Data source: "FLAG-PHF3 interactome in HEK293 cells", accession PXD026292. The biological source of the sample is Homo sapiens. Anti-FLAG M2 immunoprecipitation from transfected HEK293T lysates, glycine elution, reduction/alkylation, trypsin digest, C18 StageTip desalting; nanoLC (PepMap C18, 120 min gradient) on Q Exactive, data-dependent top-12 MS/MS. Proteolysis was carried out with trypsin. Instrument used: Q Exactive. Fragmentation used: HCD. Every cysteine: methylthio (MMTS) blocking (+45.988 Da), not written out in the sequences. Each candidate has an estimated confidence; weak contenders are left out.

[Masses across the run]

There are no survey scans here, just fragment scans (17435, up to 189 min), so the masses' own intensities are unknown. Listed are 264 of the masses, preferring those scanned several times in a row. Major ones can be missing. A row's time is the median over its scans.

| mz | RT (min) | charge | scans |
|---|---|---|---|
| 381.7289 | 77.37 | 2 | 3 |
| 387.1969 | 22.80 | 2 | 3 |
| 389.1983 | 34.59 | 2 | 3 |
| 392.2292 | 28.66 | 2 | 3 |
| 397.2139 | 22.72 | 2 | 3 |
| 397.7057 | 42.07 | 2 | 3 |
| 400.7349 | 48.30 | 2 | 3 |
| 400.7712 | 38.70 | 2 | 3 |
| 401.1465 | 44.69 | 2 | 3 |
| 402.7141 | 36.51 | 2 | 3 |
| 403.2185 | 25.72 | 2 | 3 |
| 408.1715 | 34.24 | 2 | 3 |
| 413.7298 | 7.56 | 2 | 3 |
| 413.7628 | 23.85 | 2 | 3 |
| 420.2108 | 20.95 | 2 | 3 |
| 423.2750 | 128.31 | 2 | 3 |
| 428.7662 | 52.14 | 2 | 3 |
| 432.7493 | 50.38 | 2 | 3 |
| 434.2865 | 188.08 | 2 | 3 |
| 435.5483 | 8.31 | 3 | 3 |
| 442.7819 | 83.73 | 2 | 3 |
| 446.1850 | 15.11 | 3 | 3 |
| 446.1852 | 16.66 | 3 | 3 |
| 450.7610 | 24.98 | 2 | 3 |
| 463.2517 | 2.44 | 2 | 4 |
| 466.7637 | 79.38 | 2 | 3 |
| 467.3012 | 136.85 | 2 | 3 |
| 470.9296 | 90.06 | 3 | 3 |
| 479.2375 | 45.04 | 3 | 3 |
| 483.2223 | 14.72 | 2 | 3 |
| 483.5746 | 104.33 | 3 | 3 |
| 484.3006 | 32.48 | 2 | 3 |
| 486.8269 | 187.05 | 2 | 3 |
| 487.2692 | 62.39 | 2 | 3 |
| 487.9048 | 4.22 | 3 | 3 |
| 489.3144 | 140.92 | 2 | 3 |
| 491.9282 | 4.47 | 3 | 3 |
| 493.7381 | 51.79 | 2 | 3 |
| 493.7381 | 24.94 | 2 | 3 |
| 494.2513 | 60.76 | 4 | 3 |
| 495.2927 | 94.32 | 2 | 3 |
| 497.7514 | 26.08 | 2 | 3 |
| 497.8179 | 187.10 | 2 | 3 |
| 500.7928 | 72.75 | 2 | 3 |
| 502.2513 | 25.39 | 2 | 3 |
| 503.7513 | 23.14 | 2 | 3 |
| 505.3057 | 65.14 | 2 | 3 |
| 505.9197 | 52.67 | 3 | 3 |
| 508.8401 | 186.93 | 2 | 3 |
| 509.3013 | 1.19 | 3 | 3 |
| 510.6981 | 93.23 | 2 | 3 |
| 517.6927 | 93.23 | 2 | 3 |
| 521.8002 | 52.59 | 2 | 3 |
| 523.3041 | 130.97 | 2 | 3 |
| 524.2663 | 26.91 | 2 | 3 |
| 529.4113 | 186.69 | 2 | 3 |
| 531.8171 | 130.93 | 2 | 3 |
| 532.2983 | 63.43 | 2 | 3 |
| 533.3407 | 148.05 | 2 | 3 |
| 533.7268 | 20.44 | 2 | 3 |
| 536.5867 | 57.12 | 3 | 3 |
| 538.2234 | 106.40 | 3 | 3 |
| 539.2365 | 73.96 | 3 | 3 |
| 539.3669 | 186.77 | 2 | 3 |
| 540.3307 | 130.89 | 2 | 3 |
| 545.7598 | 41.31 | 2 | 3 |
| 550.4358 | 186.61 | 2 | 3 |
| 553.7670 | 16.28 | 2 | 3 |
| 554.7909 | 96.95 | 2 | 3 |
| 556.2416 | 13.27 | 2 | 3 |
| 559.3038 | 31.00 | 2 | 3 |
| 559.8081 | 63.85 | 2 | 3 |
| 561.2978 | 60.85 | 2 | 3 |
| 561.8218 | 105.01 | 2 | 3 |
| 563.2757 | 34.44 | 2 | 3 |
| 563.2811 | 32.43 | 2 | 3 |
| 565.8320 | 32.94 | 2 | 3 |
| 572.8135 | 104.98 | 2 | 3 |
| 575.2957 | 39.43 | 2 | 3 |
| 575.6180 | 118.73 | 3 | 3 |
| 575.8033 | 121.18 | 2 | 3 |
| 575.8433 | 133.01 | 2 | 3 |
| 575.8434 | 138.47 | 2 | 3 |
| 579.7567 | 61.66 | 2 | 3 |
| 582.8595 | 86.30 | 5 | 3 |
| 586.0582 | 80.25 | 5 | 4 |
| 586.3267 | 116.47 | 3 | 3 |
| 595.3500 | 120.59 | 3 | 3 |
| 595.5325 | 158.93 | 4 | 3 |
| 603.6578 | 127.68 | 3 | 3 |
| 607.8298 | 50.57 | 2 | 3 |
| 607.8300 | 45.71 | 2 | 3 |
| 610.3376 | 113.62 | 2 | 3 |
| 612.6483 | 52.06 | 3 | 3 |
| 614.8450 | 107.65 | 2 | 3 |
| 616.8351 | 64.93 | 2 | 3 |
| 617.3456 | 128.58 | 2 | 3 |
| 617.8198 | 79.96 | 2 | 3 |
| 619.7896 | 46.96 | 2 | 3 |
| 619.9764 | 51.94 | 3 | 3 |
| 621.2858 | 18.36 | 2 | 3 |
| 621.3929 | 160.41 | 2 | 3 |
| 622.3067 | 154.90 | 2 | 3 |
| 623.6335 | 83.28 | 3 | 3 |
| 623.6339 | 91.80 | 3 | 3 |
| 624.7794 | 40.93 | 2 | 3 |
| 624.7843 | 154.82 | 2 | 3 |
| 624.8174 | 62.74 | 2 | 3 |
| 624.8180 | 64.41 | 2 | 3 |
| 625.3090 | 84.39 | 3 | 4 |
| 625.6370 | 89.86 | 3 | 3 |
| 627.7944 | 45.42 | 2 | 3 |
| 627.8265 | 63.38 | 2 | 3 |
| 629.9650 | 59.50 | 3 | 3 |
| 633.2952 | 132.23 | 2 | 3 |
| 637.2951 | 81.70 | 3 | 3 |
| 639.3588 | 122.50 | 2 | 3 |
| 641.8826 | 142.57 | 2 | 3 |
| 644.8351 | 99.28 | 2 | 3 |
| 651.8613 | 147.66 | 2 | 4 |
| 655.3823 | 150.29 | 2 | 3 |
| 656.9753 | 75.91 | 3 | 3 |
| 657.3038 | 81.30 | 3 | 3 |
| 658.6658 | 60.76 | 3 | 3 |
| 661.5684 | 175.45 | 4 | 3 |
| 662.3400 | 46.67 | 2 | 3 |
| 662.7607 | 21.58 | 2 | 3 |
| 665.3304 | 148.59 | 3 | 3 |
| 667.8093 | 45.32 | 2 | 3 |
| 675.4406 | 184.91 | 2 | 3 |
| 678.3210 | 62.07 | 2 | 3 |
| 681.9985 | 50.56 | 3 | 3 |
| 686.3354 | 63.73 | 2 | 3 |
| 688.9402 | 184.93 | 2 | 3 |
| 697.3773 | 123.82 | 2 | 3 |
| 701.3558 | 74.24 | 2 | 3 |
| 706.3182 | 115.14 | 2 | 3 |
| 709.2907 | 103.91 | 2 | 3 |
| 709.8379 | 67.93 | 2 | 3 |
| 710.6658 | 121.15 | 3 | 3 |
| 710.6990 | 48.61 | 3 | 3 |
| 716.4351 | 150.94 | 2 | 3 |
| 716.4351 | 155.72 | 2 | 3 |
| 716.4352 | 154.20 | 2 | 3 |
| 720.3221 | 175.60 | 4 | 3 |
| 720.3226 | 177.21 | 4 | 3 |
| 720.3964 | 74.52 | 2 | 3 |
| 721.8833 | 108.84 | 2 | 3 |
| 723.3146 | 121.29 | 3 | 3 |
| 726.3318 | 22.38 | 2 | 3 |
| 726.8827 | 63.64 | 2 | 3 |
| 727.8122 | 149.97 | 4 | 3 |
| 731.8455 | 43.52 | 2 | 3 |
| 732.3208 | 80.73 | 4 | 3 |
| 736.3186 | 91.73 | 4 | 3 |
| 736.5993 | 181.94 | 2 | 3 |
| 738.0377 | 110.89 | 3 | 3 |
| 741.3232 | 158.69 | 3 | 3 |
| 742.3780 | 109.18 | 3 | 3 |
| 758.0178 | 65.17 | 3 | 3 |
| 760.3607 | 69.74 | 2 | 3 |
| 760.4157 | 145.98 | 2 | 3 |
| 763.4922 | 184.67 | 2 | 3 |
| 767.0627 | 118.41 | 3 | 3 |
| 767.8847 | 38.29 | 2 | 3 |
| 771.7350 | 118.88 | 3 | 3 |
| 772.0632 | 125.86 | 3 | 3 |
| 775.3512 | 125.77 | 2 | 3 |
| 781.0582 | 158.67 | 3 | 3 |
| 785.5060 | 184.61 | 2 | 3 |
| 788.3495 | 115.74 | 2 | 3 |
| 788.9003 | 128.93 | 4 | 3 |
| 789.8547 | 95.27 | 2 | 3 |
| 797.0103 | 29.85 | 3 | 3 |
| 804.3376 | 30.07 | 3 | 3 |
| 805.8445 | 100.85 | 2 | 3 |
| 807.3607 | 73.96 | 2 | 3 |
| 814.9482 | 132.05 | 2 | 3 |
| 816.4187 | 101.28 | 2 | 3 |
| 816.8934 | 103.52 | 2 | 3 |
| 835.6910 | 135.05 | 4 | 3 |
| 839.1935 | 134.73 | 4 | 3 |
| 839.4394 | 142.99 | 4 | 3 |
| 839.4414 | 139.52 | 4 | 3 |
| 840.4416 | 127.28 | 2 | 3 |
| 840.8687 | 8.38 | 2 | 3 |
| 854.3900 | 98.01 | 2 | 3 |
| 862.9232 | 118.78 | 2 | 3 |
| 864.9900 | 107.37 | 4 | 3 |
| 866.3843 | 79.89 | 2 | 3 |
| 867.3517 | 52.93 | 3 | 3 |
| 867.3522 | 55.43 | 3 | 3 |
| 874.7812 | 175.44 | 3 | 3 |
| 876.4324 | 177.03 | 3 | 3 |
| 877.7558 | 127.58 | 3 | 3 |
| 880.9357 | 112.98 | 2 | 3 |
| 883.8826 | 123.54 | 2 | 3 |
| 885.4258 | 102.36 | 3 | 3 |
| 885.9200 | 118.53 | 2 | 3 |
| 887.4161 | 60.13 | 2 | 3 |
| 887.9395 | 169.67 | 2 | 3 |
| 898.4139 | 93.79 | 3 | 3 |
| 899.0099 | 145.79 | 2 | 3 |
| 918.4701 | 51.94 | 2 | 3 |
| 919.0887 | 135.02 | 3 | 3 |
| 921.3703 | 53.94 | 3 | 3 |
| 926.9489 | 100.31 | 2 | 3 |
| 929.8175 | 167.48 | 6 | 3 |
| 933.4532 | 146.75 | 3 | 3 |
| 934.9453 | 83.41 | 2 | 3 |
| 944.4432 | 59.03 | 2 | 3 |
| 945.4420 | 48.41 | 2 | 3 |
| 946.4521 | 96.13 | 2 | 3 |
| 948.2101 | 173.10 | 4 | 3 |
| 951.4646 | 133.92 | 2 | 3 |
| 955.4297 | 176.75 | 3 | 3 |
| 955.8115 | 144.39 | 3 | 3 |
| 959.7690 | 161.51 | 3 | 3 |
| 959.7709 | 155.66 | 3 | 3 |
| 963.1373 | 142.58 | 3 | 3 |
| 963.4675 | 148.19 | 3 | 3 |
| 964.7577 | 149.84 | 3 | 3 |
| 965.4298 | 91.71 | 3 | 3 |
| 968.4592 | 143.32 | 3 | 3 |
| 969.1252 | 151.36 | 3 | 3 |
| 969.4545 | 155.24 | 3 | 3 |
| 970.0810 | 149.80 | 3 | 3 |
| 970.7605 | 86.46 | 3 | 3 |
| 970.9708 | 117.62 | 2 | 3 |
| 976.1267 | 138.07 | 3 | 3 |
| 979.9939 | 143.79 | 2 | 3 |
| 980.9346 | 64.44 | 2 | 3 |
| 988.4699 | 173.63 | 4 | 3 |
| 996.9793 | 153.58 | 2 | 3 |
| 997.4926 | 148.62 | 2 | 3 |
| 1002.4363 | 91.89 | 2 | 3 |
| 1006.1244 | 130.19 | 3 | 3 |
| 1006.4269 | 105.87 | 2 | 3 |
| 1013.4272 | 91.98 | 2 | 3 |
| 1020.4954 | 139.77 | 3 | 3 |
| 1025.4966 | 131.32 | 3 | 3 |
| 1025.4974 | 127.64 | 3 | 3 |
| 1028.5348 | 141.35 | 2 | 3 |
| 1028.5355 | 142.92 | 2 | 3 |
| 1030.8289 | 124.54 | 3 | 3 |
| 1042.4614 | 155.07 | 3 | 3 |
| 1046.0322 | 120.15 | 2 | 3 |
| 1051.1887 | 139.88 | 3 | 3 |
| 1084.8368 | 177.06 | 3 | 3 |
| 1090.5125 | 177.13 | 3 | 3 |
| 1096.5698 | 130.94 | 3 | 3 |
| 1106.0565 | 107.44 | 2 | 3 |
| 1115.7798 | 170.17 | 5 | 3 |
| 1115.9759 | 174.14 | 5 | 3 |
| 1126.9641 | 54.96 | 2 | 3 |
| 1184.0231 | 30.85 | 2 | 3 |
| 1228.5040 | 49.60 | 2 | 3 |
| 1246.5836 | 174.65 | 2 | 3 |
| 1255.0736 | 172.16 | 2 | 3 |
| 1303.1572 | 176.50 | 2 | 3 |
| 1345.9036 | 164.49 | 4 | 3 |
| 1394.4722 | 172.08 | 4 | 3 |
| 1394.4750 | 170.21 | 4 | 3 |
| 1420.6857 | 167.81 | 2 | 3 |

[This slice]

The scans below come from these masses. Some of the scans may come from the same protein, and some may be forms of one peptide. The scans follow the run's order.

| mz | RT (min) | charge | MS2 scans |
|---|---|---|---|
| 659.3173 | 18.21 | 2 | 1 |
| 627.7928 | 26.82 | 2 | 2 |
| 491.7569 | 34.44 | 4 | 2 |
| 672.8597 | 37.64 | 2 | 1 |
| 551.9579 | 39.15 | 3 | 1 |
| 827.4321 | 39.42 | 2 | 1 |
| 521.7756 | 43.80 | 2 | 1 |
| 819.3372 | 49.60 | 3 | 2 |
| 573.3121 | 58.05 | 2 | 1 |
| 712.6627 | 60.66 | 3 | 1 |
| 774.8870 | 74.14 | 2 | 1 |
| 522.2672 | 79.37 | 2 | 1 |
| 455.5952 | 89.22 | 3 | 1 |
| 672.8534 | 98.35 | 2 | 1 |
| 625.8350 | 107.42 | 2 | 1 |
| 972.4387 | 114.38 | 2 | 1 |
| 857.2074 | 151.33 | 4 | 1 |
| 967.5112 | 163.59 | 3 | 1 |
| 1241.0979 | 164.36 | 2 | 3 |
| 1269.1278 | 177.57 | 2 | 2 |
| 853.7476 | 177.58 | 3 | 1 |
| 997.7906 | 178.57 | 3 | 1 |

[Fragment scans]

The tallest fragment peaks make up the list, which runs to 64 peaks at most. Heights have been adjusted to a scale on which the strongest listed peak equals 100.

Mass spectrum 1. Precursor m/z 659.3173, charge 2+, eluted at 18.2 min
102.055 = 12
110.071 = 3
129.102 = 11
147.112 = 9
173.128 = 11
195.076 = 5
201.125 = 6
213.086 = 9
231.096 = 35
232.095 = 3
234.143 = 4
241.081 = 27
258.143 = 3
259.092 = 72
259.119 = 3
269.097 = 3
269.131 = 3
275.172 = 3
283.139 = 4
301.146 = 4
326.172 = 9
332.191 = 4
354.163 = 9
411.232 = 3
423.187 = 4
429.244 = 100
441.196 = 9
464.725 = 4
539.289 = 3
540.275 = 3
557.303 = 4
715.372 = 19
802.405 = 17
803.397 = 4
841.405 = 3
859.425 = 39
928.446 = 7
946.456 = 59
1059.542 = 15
Fragment matches:
102.055: a1
129.102: y1-H2O
147.112: y1
201.125: y2-NH3
231.096: a2
241.081: b2-H2O
258.143: y3-NH3
259.092: b2
275.172: y3
283.139: int QPG
332.191: y4
354.163: b3-H2O
429.244: y5
441.196: b4-H2O
464.725: y11-H2O^2
540.275: y6-NH3
557.303: y6
715.372: y8
802.405: y9
859.425: y10
928.446: y11-H2O
946.456: y11
1059.542: y12
Likeliest peptide: EEISGSGTQPGGAK, probability 0.99
Protein: Zinc finger and BTB domain-containing protein 9 (ZBTB9, Q96C00)

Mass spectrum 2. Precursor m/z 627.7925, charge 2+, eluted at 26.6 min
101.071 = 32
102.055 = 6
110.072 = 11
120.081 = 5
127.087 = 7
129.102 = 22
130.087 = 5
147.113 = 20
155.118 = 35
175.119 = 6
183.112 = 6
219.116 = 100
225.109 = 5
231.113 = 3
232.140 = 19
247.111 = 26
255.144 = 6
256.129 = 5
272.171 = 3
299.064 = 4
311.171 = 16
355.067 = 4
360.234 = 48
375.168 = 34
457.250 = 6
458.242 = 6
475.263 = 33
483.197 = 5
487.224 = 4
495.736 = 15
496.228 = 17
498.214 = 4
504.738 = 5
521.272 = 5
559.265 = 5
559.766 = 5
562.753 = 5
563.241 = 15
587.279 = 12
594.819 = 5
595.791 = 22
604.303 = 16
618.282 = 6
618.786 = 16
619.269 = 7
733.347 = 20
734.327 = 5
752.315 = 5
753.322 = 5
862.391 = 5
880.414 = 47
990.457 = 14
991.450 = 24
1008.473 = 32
Fragment matches:
101.071: imm Q
102.055: imm E
120.081: imm F
129.102: y1-H2O
130.087: y1-NH3
147.113: y1
183.112: b2-CH4SO
219.116: a2
247.111: b2
311.171: b3-CH4SO
360.234: y3
375.168: b3
457.250: y4-H2O
458.242: b4-CH4SO
475.263: y4
495.736: y8-H2O^2
496.228: y8-NH3^2
504.738: y8^2
587.279: y5-NH3
595.791: precursor-CH4SO^2
604.303: y5
618.786: precursor-H2O^2
733.347: y6
880.414: y7
990.457: y8-H2O
991.450: y8-NH3
1008.473: y8
Likeliest peptide: M[+15.9949]VQFEEN[+0.9840]GRK, probability 0.99
Protein: T-complex protein 1 subunit gamma (CCT3, P49368)

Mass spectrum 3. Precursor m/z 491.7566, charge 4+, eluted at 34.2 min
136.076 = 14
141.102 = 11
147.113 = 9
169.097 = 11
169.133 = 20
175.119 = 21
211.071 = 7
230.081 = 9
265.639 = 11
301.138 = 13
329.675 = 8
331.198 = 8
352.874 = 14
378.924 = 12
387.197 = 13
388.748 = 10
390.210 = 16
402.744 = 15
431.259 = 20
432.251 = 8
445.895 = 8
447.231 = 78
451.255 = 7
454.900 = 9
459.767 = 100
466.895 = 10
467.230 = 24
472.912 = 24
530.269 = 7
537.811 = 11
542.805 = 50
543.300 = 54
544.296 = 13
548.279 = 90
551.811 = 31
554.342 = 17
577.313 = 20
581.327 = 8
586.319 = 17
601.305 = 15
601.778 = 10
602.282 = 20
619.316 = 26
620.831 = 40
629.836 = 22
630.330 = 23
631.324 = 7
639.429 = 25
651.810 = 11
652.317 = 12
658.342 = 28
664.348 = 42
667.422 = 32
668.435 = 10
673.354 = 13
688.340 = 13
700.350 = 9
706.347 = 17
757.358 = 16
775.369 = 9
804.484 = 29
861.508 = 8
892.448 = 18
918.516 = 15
Fragment matches: nothing assigned
Likeliest peptide: unassigned

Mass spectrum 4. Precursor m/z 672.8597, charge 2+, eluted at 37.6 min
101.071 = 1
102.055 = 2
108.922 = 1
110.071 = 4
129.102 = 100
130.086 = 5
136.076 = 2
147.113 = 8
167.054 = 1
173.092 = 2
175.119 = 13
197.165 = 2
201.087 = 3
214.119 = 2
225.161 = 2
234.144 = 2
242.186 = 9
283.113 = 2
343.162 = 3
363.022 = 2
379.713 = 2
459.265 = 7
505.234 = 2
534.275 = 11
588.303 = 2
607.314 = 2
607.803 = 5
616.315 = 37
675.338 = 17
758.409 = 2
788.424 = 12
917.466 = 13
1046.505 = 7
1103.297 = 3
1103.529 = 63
Fragment matches:
102.055: imm E
173.092: int EA-CO
175.119: y1
201.087: int EA
214.119: int NV
225.161: b2-NH3
242.186: b2
459.265: y4
588.303: y5
607.314: y11-H2O^2
607.803: y11-NH3^2
616.315: y11^2
675.338: y6
788.424: y7
917.466: y8
1046.505: y9
1103.529: y10
Likeliest peptide: IKGEELSEANVR, probability 0.99
Protein: Dynactin subunit 1 (DCTN1, Q14203)

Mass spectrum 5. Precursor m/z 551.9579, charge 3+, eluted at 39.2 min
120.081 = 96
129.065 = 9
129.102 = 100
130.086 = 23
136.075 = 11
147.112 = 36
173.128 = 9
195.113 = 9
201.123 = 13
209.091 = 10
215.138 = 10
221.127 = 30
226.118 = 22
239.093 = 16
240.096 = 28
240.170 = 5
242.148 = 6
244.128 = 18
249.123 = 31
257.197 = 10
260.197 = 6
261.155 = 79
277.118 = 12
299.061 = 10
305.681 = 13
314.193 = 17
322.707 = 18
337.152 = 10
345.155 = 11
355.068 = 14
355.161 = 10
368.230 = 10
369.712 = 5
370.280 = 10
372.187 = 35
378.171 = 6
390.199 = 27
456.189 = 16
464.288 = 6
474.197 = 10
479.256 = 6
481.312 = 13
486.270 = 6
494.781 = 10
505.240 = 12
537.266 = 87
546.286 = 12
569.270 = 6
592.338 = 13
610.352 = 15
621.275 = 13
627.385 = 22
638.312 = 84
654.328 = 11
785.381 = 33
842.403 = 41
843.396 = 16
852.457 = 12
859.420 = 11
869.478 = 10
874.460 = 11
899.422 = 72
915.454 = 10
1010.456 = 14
Fragment matches:
120.081: imm F
129.102: b2^2
130.086: y1-NH3
147.112: y1
221.127: int FT-CO
240.170: b2-NH3
244.128: y2-NH3
249.123: int FT
257.197: b2
261.155: y2
277.118: int FE
305.681: b5-NH3^2
314.193: b5^2
369.712: b6-NH3^2
370.280: b3
372.187: y3-H2O
390.199: y3
481.312: b4-H2O
505.240: y9-H2O^2
537.266: y4
546.286: precursor-NH3^3
569.270: y10-H2O^2
610.352: b5-NH3
627.385: b5
638.312: y5
785.381: y6
842.403: y7
852.457: b8-NH3
869.478: b8
899.422: y8
1010.456: y9-NH3
Likeliest peptide: KKIEQQGGFTFENK, probability 0.99
Protein: Importin-8 (IPO8, O15397)

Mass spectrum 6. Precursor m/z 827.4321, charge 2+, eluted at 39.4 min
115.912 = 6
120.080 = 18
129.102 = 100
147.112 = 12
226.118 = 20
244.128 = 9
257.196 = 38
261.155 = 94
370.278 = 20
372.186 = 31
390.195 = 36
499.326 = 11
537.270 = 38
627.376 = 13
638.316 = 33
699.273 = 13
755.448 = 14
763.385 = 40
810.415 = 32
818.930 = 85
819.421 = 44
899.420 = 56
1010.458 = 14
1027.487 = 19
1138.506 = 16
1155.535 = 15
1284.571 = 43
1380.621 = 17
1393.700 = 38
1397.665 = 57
The same neutral mass as scan 5, in a different charge state and at about the same time. The peaks in common include scan 5's b3, b5, y1, y2, y3, y4, y5 and y8.
Fragment matches:
120.080: imm F
129.102: y1-H2O
147.112: y1
244.128: y2-NH3
257.196: b2
261.155: y2
370.278: b3
372.186: y3-H2O
390.195: y3
499.326: b4
537.270: y4
627.376: b5
638.316: y5
755.448: b6
763.385: y13^2
818.930: precursor-NH3^2
899.420: y8
1010.458: y9-NH3
1027.487: y9
1138.506: y10-NH3
1155.535: y10
1284.571: y11
1380.621: y12-NH3
1393.700: b12
1397.665: y12
Likeliest peptide: KKIEQQGGFTFENK, probability 0.99
Protein: Importin-8 (IPO8, O15397)

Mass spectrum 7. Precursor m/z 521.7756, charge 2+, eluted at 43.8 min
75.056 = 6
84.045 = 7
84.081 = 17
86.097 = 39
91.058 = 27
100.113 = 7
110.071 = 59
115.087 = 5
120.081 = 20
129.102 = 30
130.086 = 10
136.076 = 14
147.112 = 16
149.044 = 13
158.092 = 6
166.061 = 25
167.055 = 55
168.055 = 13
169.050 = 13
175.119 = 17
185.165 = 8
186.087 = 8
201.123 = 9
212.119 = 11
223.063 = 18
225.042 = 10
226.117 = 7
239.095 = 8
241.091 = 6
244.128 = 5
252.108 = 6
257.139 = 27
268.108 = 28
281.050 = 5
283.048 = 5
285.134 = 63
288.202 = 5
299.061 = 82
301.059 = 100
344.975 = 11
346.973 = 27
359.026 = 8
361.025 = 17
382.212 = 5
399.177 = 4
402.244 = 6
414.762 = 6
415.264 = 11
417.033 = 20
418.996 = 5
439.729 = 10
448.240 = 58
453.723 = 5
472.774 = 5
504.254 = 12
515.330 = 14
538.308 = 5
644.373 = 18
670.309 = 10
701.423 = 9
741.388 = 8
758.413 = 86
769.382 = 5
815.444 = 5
Fragment matches:
84.045: imm E-H2O
86.097: imm L/I
110.071: imm H
120.081: imm F
158.092: y1-NH3
175.119: y1
257.139: a2
285.134: b2
288.202: y2
399.177: b3
402.244: y3
439.729: y7-NH3^2
448.240: y7^2
515.330: y4
644.373: y5
741.388: y6-NH3
758.413: y6
Likeliest peptide: FHNELNLR, probability 0.99
Protein: Importin-8 (IPO8, O15397)

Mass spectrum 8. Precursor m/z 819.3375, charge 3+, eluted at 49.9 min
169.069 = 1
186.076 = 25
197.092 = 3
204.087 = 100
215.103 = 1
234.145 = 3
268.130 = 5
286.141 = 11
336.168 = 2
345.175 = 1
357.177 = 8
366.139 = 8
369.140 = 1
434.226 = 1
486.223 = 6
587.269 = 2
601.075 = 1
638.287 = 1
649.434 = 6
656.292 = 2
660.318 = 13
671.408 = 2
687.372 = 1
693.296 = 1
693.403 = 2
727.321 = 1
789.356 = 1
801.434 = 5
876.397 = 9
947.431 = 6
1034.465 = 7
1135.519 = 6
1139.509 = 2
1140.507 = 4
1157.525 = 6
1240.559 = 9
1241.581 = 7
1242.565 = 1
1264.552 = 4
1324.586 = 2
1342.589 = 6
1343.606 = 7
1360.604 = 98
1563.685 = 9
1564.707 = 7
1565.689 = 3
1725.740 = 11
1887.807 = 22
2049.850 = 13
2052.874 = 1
Fragment matches:
186.076: HexNAc-H2O oxonium
204.087: HexNAc oxonium
234.145: y2
345.175: y3-H2O
366.139: HexHexNAc oxonium
434.226: y4
660.318: y6
789.356: y7
876.397: y8
947.431: y9
1034.465: y10
1135.519: y11
1264.552: y12
1725.740: Y0
Likeliest peptide: M[+15.9949]ATAAETSASEPEAESK, carrying O-linked sugar of composition HexNAc2Hex2 (+730.264 Da) at an undetermined site, probability 0.90
Protein: Spliceosome associated factor 3, U4/U6 recycling protein (SART3, Q15020)

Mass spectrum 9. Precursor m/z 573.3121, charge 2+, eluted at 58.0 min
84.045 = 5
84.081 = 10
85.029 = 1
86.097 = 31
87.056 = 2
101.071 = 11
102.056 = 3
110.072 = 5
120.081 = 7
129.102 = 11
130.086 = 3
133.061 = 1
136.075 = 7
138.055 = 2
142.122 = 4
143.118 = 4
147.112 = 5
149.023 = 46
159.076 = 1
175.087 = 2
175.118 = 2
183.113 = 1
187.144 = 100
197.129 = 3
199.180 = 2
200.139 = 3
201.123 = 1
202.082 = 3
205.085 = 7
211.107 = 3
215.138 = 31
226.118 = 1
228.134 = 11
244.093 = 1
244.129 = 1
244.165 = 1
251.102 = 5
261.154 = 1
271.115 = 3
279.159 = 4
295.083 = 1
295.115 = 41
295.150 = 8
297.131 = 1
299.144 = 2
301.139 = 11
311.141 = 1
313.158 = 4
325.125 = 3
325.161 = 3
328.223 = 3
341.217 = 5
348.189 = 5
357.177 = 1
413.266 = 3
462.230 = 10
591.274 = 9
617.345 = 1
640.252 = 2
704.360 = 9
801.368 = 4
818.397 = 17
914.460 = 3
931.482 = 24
Fragment matches:
84.045: imm E-H2O
84.081: imm K-NH3
86.097: imm L/I
87.056: imm N
102.056: imm E
129.102: y1-H2O
130.086: y1-NH3
147.112: y1
187.144: a2
197.129: b2-H2O
200.139: int LN-CO
202.082: int NS
215.138: b2
228.134: int LN
244.093: int EN
244.129: y2-NH3
261.154: y2
328.223: b3
341.217: int ILN
348.189: y3
357.177: int NLE
462.230: y4
591.274: y5
704.360: y6
801.368: y7-NH3
818.397: y7
914.460: y8-NH3
931.482: y8
Likeliest peptide: TILNLENSNK, probability 0.99
Protein: Cell division cycle and apoptosis regulator protein 1 (CCAR1, Q8IX12)

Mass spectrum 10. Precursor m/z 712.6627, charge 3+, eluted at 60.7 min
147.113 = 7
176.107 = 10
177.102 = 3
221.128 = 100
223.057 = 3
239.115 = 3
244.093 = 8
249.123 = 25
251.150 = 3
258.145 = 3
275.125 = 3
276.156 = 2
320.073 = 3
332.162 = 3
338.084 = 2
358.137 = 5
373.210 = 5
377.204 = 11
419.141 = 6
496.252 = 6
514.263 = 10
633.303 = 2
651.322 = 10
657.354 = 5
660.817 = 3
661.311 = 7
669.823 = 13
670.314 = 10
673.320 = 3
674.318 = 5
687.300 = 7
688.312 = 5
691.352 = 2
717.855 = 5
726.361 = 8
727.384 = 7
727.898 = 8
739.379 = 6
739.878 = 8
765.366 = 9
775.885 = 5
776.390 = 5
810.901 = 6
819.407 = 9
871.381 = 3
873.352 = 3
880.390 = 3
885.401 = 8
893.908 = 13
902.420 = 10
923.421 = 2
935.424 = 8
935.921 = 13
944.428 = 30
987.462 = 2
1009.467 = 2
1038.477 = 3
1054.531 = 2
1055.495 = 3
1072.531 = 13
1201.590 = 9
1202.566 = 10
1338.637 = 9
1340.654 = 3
Fragment matches:
147.113: y1
221.128: a2
239.115: int HT
249.123: b2
251.150: int LH
258.145: y2-H2O
275.125: int HH
276.156: y2
320.073: int TCS-H2O
332.162: b3-H2O
338.084: int TCS
377.204: y3
496.252: y4-H2O
514.263: y4
633.303: y5-H2O
651.322: y5
660.817: y11-H2O^2
661.311: y11-NH3^2
669.823: y11^2
717.855: y12-NH3^2
726.361: y12^2
765.366: y6
775.885: y13^2
776.390: y13^2+i
810.901: y14-NH3^2
819.407: y14^2
871.381: b15-H2O^2
880.390: b15^2
885.401: y7-NH3
893.908: y15^2
902.420: y7
935.424: b8
935.921: y16-NH3^2
944.428: y16^2
1009.467: y17-NH3^2
1054.531: y9-H2O
1055.495: y9-NH3
1072.531: y9
1338.637: y11
Likeliest peptide: TFTCSVLHEGLHNHHTEK, probability 0.99

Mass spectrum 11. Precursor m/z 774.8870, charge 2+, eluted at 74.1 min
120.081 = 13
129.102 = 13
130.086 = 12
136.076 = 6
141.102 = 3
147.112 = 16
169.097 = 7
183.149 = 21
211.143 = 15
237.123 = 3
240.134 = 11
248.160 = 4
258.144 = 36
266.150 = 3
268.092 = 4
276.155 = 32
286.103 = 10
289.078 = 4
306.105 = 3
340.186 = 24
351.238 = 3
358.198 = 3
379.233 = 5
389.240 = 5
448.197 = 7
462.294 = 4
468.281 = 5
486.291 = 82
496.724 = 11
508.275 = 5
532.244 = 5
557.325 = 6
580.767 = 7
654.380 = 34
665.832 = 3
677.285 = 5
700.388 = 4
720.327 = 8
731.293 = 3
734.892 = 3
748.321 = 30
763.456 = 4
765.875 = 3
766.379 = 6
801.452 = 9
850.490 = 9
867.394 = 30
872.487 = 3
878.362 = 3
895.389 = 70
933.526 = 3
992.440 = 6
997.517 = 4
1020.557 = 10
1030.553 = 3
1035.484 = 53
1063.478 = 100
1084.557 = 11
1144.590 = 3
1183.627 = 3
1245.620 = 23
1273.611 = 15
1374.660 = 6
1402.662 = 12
Fragment matches:
120.081: imm F
129.102: y1-H2O
130.086: y1-NH3
141.102: int PA-CO
147.112: y1
169.097: int PA
183.149: int PI-CO
211.143: int PI
258.144: y2-H2O
266.150: int PAP
276.155: y2
289.078: b2-NH3
306.105: b2
340.186: int PIE
379.233: int PAPI
389.240: y3
448.197: b8^2
468.281: y4-H2O
486.291: y4
496.724: b9^2
508.275: int PAPIE
532.244: b10^2
557.325: y5
580.767: b11^2
654.380: y6
677.285: b6
700.388: y13^2
720.327: a7
731.293: b7-NH3
748.321: b7
765.875: precursor-H2O^2
766.379: precursor-NH3^2
801.452: y7
867.394: a8
872.487: y8
878.362: b8-NH3
895.389: b8
992.440: b9
1030.553: y10
1035.484: a10
1063.478: b10
1144.590: y11
1245.620: a12
1273.611: b12
1374.660: a13
1402.662: b13
Likeliest peptide: CRVNSAAFPAPIEK, probability 0.99
Probably mixed in: DSTYSM[+15.9949]SSTLTLTK, charge 2, m/z 775.86; its peaks: y2 248.160, y4 462.294, y7 763.456, y8 850.490, y9 997.517, y10 1084.557

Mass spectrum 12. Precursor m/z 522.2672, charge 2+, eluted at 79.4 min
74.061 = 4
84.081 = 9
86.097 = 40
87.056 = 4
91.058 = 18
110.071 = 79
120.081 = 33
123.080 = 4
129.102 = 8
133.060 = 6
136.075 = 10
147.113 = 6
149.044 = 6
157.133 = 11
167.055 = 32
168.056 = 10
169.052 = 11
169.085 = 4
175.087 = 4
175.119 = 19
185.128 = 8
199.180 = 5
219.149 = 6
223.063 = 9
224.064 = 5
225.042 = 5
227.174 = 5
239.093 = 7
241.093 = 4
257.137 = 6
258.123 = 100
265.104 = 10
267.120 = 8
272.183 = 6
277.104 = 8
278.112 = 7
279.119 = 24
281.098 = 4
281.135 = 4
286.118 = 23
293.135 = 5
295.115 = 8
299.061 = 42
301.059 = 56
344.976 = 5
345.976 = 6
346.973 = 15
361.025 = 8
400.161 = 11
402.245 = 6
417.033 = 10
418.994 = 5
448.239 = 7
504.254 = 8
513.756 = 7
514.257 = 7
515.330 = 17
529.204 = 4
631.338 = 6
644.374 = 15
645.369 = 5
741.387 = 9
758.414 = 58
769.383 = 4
Fragment matches: nothing assigned
Likeliest peptide: no confident match

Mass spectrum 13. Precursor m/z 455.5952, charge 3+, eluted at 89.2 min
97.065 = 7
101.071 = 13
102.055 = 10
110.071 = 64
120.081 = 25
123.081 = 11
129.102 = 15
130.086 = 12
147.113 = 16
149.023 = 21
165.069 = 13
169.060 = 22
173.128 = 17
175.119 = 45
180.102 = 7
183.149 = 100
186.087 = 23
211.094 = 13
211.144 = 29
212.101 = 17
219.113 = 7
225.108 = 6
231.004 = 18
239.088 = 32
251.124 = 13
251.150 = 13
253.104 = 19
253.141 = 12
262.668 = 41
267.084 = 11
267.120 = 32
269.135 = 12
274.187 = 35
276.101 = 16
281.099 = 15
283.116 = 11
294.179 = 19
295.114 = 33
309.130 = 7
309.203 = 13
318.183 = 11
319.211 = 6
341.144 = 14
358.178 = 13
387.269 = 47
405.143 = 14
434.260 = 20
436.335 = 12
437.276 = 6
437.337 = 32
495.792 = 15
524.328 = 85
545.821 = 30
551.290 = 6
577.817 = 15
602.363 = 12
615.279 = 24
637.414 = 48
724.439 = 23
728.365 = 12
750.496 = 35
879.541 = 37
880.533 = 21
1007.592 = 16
Fragment matches:
101.071: imm Q
102.055: imm E
110.071: imm H
175.119: y1
183.149: a2
211.144: b2
251.150: int LH
262.668: y4^2
274.187: y2
276.101: int M[+15.9949]Q
294.179: b3-CH4SO
319.211: y5^2
358.178: b3
387.269: y3
405.143: int M[+15.9949]QE
434.260: precursor-CH4SO^3
495.792: y8-NH3^2
524.328: y4
545.821: y9-CH4SO^2
577.817: y9^2
615.279: b5
637.414: y5
728.365: b6
750.496: y6
879.541: y7
1007.592: y8
Likeliest peptide: PIM[+15.9949]QELLHIVR, probability 0.99
Protein: Importin-8 (IPO8, O15397)

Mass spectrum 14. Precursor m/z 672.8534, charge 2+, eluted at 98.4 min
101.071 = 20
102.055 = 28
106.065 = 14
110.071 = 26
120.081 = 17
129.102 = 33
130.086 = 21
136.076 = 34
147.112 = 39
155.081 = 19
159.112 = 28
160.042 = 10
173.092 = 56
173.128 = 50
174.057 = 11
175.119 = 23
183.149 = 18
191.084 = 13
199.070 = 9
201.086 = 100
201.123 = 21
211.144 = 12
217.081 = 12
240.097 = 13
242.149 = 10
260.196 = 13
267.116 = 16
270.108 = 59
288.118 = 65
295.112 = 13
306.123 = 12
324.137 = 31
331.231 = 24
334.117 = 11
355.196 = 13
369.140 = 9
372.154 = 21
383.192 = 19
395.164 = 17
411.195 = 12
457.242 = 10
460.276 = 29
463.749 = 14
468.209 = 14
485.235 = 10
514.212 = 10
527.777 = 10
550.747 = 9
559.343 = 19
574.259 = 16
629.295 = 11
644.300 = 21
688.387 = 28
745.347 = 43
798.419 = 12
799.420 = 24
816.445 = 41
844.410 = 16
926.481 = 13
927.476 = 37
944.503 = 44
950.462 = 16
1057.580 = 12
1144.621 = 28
Fragment matches:
101.071: imm Q
102.055: imm E
129.102: y1-H2O
130.086: y1-NH3
147.112: y1
173.092: a2
173.128: int SL-CO
199.070: int ES-H2O
201.086: b2
201.123: int SL
217.081: int ES
242.149: int LQ
260.196: y2
270.108: b3-H2O
288.118: b3
331.231: y3
383.192: b4-H2O
457.242: int SLQQ
460.276: y4
463.749: y8-H2O^2
485.235: int QQEV
559.343: y5
688.387: y6
799.420: y7-NH3
816.445: y7
927.476: y8-NH3
944.503: y8
1057.580: y9
1144.621: y10
Likeliest peptide: AESLQQEVEALK, probability 0.99
Protein: Dynactin subunit 1 (DCTN1, Q14203)

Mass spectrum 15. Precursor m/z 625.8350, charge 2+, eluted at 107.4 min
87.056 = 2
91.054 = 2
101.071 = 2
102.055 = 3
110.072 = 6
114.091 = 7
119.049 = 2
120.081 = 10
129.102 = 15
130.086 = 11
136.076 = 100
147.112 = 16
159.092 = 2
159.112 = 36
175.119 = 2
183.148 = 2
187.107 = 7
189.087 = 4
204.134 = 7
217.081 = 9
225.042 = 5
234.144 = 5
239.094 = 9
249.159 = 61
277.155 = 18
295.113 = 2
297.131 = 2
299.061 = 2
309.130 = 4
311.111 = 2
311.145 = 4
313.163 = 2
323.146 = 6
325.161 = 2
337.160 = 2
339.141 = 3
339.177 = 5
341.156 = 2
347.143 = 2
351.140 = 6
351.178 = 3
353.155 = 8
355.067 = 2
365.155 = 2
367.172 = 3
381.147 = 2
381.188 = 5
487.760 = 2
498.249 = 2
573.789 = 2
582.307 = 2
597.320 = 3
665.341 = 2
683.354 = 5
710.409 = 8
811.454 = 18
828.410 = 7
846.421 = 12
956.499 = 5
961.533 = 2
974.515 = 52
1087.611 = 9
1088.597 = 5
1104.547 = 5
Fragment matches:
129.102: y1-H2O
130.086: y1-NH3
136.076: imm Y
147.112: y1
249.159: a2
277.155: b2
487.760: y8^2
498.249: y4
597.320: y5
710.409: y6
811.454: y7
956.499: y8-H2O
974.515: y8
1087.611: y9
1104.547: b9
Likeliest peptide: YLYTLVITDK with a sodium ion in place of a proton (+21.982 Da) (unlocalised), probability 0.90
Protein: Large ribosomal subunit protein eL38 (RPL38, P63173)

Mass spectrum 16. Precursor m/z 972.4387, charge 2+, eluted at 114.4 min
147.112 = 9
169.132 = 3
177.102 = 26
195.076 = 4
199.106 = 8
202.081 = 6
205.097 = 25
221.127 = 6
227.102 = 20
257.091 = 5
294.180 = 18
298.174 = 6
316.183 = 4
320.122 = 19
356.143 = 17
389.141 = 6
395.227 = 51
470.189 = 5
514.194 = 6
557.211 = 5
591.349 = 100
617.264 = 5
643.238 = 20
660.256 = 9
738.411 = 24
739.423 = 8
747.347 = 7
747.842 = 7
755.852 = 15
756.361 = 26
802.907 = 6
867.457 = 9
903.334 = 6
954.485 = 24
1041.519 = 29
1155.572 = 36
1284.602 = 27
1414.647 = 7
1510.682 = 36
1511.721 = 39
Fragment matches:
147.112: y1
177.102: a2
199.106: int PE-CO
202.081: int NS
205.097: b2
227.102: int PE
294.180: y2
298.174: int PVT
320.122: b3
356.143: int PEE
395.227: y3
470.189: int NPEE
514.194: b5-NH3
591.349: y5
643.238: b6-NH3
660.256: b6
738.411: y6
747.347: y13-NH3^2
747.842: y13-NH3^2+i
755.852: y13^2
756.361: y13^2+i
867.457: y7
903.334: b8
954.485: y8
1041.519: y9
1155.572: y10
1284.602: y11
1510.682: y13
Likeliest peptide: GFDNPEENSSEFPVTFK, probability 0.99
Protein: MAX gene-associated protein (MGA, Q8IWI9)

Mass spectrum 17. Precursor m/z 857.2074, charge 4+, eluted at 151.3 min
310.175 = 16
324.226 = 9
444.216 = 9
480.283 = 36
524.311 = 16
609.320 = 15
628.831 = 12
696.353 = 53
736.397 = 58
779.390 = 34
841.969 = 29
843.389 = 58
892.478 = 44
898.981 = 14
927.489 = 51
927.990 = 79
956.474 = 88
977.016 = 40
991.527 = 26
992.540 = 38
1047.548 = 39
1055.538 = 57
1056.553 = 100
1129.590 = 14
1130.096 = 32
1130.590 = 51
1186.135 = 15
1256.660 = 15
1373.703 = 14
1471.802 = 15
Fragment matches:
310.175: y2
324.226: int PII
480.283: y4
609.320: y5
696.353: y6
736.397: b14^2
779.390: y7-CH4SO
843.389: y7
892.478: y8-CH4SO
898.981: b17^2
927.489: b18^2
927.990: b18^2+i
956.474: y8
977.016: b19^2
1047.548: b21-NH3^2
1055.538: y9
1129.590: b22^2
1130.096: b22^2+i
1130.590: b22^2+2i
1186.135: b23^2
1471.802: b14
Likeliest peptide: SKPIIAEPEIHGAQPLDGVTGFLVLM[+15.9949]SEGLYK, probability 0.90
Protein: TGF-beta-activated kinase 1 and MAP3K7-binding protein 1 (TAB1, Q15750)

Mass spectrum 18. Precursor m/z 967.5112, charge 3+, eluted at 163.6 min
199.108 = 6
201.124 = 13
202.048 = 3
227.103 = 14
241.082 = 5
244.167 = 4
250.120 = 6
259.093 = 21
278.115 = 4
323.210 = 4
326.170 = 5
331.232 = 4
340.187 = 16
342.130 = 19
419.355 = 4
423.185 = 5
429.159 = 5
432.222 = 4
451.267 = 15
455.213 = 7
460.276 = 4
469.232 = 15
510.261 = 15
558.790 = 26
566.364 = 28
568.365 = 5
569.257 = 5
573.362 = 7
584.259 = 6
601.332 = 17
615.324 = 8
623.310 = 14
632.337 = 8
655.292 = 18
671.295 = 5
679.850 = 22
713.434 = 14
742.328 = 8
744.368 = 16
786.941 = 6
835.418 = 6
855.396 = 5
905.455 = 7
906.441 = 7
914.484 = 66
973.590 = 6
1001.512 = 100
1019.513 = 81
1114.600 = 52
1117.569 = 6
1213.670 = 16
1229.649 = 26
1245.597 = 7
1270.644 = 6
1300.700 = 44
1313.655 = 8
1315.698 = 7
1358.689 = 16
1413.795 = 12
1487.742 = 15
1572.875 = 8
Fragment matches:
199.108: int PE-CO
201.124: b2
227.103: int PE
241.082: int EE-H2O
259.093: int EE
331.232: y3
340.187: int PIE
342.130: int PED
429.159: int SPED
451.267: b4
455.213: int PIED
460.276: y4
469.232: int PIEE
510.261: b9^2
558.790: b10^2
569.257: int PIEDN
573.362: y5
584.259: int PEDLE
615.324: b11^2
655.292: int PEDLEA
679.850: b12^2
744.368: b13^2
835.418: b15-H2O^2
914.484: y8
1001.512: y9
1019.513: b9
1114.600: y10
1213.670: y11
1229.649: b11
1300.700: y12
1358.689: b12
1413.795: y13
1487.742: b13
Likeliest peptide: ISLHPIEDNPIEEISVLSPEDLEAIK, probability 0.99
Protein: Structural maintenance of chromosomes protein 4 (SMC4, Q9NTJ3)

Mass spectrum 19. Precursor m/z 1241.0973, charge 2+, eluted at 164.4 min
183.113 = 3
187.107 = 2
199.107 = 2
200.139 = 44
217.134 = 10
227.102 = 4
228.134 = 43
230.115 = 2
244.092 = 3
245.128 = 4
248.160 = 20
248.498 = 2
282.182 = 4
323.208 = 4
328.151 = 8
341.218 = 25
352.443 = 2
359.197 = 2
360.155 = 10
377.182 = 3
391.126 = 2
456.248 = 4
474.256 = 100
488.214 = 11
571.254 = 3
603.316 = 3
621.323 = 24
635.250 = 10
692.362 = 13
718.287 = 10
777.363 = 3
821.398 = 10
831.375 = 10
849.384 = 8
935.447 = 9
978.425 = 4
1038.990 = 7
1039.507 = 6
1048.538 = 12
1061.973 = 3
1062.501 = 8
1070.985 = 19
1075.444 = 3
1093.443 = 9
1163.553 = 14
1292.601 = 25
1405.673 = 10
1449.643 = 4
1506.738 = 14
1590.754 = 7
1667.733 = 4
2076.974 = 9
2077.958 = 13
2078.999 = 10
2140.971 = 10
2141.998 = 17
Fragment matches:
199.107: int PE-CO
200.139: a2
217.134: int PF-CO
227.102: int PE
228.134: b2
244.092: int DQ
245.128: int PF
248.160: y2
323.208: b3-H2O
328.151: int PET
341.218: b3
359.197: y3-H2O
360.155: int PFD
391.126: int DQM[+15.9949]
456.248: y4-H2O
474.256: y4
488.214: int PFDQ
603.316: y5-H2O
621.323: y5
635.250: int PFDQM[+15.9949]
692.362: y6
821.398: y7
935.447: y8
1038.990: y18-CH4SO^2
1048.538: y9
1070.985: y18^2
1163.553: y10
1292.601: y11
1405.673: y12
1506.738: y13
2076.974: y18-CH4SO
2140.971: y18
Likeliest peptide: NLIPFDQM[+15.9949]TIEDLNEAFPETK, probability 0.99
Protein: ATP synthase peripheral stalk subunit d, mitochondrial (ATP5PD, O75947)

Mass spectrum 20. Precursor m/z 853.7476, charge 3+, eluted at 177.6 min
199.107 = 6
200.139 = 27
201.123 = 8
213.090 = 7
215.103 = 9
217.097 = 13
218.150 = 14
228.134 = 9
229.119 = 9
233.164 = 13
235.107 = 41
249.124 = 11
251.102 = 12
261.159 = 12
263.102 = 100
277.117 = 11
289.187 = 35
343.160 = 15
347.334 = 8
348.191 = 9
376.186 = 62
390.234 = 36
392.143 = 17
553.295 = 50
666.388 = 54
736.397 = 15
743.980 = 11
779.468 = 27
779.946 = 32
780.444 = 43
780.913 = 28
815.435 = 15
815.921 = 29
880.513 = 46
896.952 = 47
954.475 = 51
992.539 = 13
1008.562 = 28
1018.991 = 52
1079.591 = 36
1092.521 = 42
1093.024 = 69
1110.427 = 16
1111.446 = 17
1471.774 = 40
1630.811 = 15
Fragment matches: nothing assigned
Likeliest peptide: unknown

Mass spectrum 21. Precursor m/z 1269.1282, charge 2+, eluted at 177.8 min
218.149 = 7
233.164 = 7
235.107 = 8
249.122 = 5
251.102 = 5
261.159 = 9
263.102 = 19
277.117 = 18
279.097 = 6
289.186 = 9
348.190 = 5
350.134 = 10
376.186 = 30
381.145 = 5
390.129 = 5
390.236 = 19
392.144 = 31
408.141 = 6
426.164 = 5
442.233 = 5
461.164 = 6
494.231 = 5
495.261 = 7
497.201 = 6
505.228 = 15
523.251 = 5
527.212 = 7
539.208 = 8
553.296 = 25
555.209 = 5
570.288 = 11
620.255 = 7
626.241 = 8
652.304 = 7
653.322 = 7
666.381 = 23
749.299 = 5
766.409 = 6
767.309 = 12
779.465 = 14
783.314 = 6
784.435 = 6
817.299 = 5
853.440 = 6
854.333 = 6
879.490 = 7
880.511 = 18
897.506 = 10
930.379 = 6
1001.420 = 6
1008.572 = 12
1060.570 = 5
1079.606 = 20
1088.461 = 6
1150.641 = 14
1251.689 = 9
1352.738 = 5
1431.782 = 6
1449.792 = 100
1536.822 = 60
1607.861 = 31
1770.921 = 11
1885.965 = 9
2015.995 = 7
Fragment matches:
218.149: y2
233.164: int IF-CO
235.107: a2
249.122: int FE-CO
251.102: int DY-CO
261.159: int IF
263.102: b2
277.117: int FE
279.097: int DY
289.186: y3
348.190: a3
350.134: int DYA
376.186: b3
390.129: int EDY-H2O
390.236: y4
392.144: int FED
408.141: int EDY
495.261: a4
505.228: int DIFE
523.251: b4
553.296: y5
555.209: int FEDY
570.288: int PTTAAQ
666.381: y6
779.465: y7
880.511: y8
930.379: b7
1001.420: b8
1008.572: y9
1079.606: y10
1088.461: b9
1150.641: y11
1251.689: y12
1352.738: y13
1431.782: y14-H2O
1449.792: y14
1536.822: y15
1607.861: y16
1770.921: y17
1885.965: y18
Likeliest peptide: FDIFEDYASPTTAAQTLLYTAAK, probability 0.99
Protein: Importin-8 (IPO8, O15397)

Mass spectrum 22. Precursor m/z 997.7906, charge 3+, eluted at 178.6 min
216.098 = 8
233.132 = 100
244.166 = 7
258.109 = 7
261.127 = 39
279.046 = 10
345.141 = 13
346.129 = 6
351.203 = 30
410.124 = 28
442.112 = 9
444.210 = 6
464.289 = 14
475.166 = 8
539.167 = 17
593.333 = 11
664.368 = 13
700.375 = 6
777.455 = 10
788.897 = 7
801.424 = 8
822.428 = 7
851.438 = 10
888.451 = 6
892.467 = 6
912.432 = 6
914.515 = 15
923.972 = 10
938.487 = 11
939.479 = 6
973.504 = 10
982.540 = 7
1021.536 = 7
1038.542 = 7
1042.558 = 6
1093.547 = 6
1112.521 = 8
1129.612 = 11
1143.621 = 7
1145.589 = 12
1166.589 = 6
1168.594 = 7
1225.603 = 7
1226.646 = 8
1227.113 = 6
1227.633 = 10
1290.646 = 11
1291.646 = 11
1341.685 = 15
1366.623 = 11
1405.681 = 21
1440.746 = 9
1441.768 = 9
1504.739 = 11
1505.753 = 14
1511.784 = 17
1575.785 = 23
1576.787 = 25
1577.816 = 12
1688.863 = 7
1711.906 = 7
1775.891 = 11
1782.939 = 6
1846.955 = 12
Fragment matches:
216.098: int SQ
233.132: a2
258.109: int QE
261.127: b2
279.046: int CE
345.141: int SQE
351.203: y3
410.124: b3
442.112: int CEY
444.210: int SQEV
464.289: y4
475.166: b4-CH4SO
539.167: b4
593.333: y5
664.368: y6
777.455: y7
888.451: y16^2
914.515: y8
923.972: y17^2
973.504: y18^2
1042.558: y9
1093.547: y20-NH3^2
1143.621: y10
1145.589: y21^2
1227.113: y22^2
1290.646: y11
1291.646: y23^2
1341.685: y12-CH4SO
1405.681: y12
1440.746: y13-CH4SO
1504.739: y13
1505.753: y13+i
1511.784: y14-CH4SO
1575.785: y14
1576.787: y14+i
1688.863: y15
1711.906: y16-CH4SO
1775.891: y16
1782.939: y17-CH4SO
1846.955: y17
Likeliest peptide: M[+15.9949]ICEYSQEVASIAVDM[+15.9949]TQHLAEIFGK, probability 0.99
Protein: Importin-8 (IPO8, O15397)

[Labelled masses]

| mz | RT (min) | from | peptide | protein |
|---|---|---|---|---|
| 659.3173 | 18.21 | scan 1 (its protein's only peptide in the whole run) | EEISGSGTQPGGAK | ZBTB9 (rests on one peptide) |
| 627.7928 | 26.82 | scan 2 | M[+15.9949]VQFEEN[+0.9840]GRK | CCT3 |
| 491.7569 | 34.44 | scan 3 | not assigned | - |
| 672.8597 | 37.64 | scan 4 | IKGEELSEANVR | DCTN1 |
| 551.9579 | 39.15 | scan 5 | KKIEQQGGFTFENK | IPO8 |
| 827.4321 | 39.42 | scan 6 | KKIEQQGGFTFENK | IPO8 |
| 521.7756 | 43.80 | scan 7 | FHNELNLR | IPO8 |
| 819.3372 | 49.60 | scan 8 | M[+15.9949]ATAAETSASEPEAESK + O-linked sugar of composition HexNAc2Hex2 (+730.264 Da) (site open) | SART3 |
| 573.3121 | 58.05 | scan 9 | TILNLENSNK | CCAR1 |
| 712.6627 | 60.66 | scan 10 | TFTCSVLHEGLHNHHTEK | - |
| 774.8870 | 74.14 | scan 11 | CRVNSAAFPAPIEK | - |
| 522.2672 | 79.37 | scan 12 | not assigned | - |
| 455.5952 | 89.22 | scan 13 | PIM[+15.9949]QELLHIVR | IPO8 |
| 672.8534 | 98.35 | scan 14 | AESLQQEVEALK | DCTN1 |
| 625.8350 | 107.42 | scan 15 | YLYTLVITDK + a sodium ion in place of a proton (+21.982 Da) (site open) | RPL38 |
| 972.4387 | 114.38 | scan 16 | GFDNPEENSSEFPVTFK | MGA |
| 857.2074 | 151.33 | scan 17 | SKPIIAEPEIHGAQPLDGVTGFLVLM[+15.9949]SEGLYK | TAB1 |
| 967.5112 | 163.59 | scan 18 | ISLHPIEDNPIEEISVLSPEDLEAIK | SMC4 |
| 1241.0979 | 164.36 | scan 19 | NLIPFDQM[+15.9949]TIEDLNEAFPETK | ATP5PD |
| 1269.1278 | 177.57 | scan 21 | FDIFEDYASPTTAAQTLLYTAAK | IPO8 |
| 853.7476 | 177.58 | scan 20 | not assigned | - |
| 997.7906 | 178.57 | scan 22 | M[+15.9949]ICEYSQEVASIAVDM[+15.9949]TQHLAEIFGK | IPO8 |

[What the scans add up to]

- Scans 4 and 14: 2 peptides of Dynactin subunit 1 (DCTN1, Q14203). These scans cover residues 318-329 and 961-972 of its 1278 residues.
- Scans 5, 6, 7, 13, 21 and 22: 5 peptides of Importin-8 (IPO8, O15397). These scans cover residues 381-403, 489-496, 542-552, 566-591 and 1009-1022 of its 1037 residues.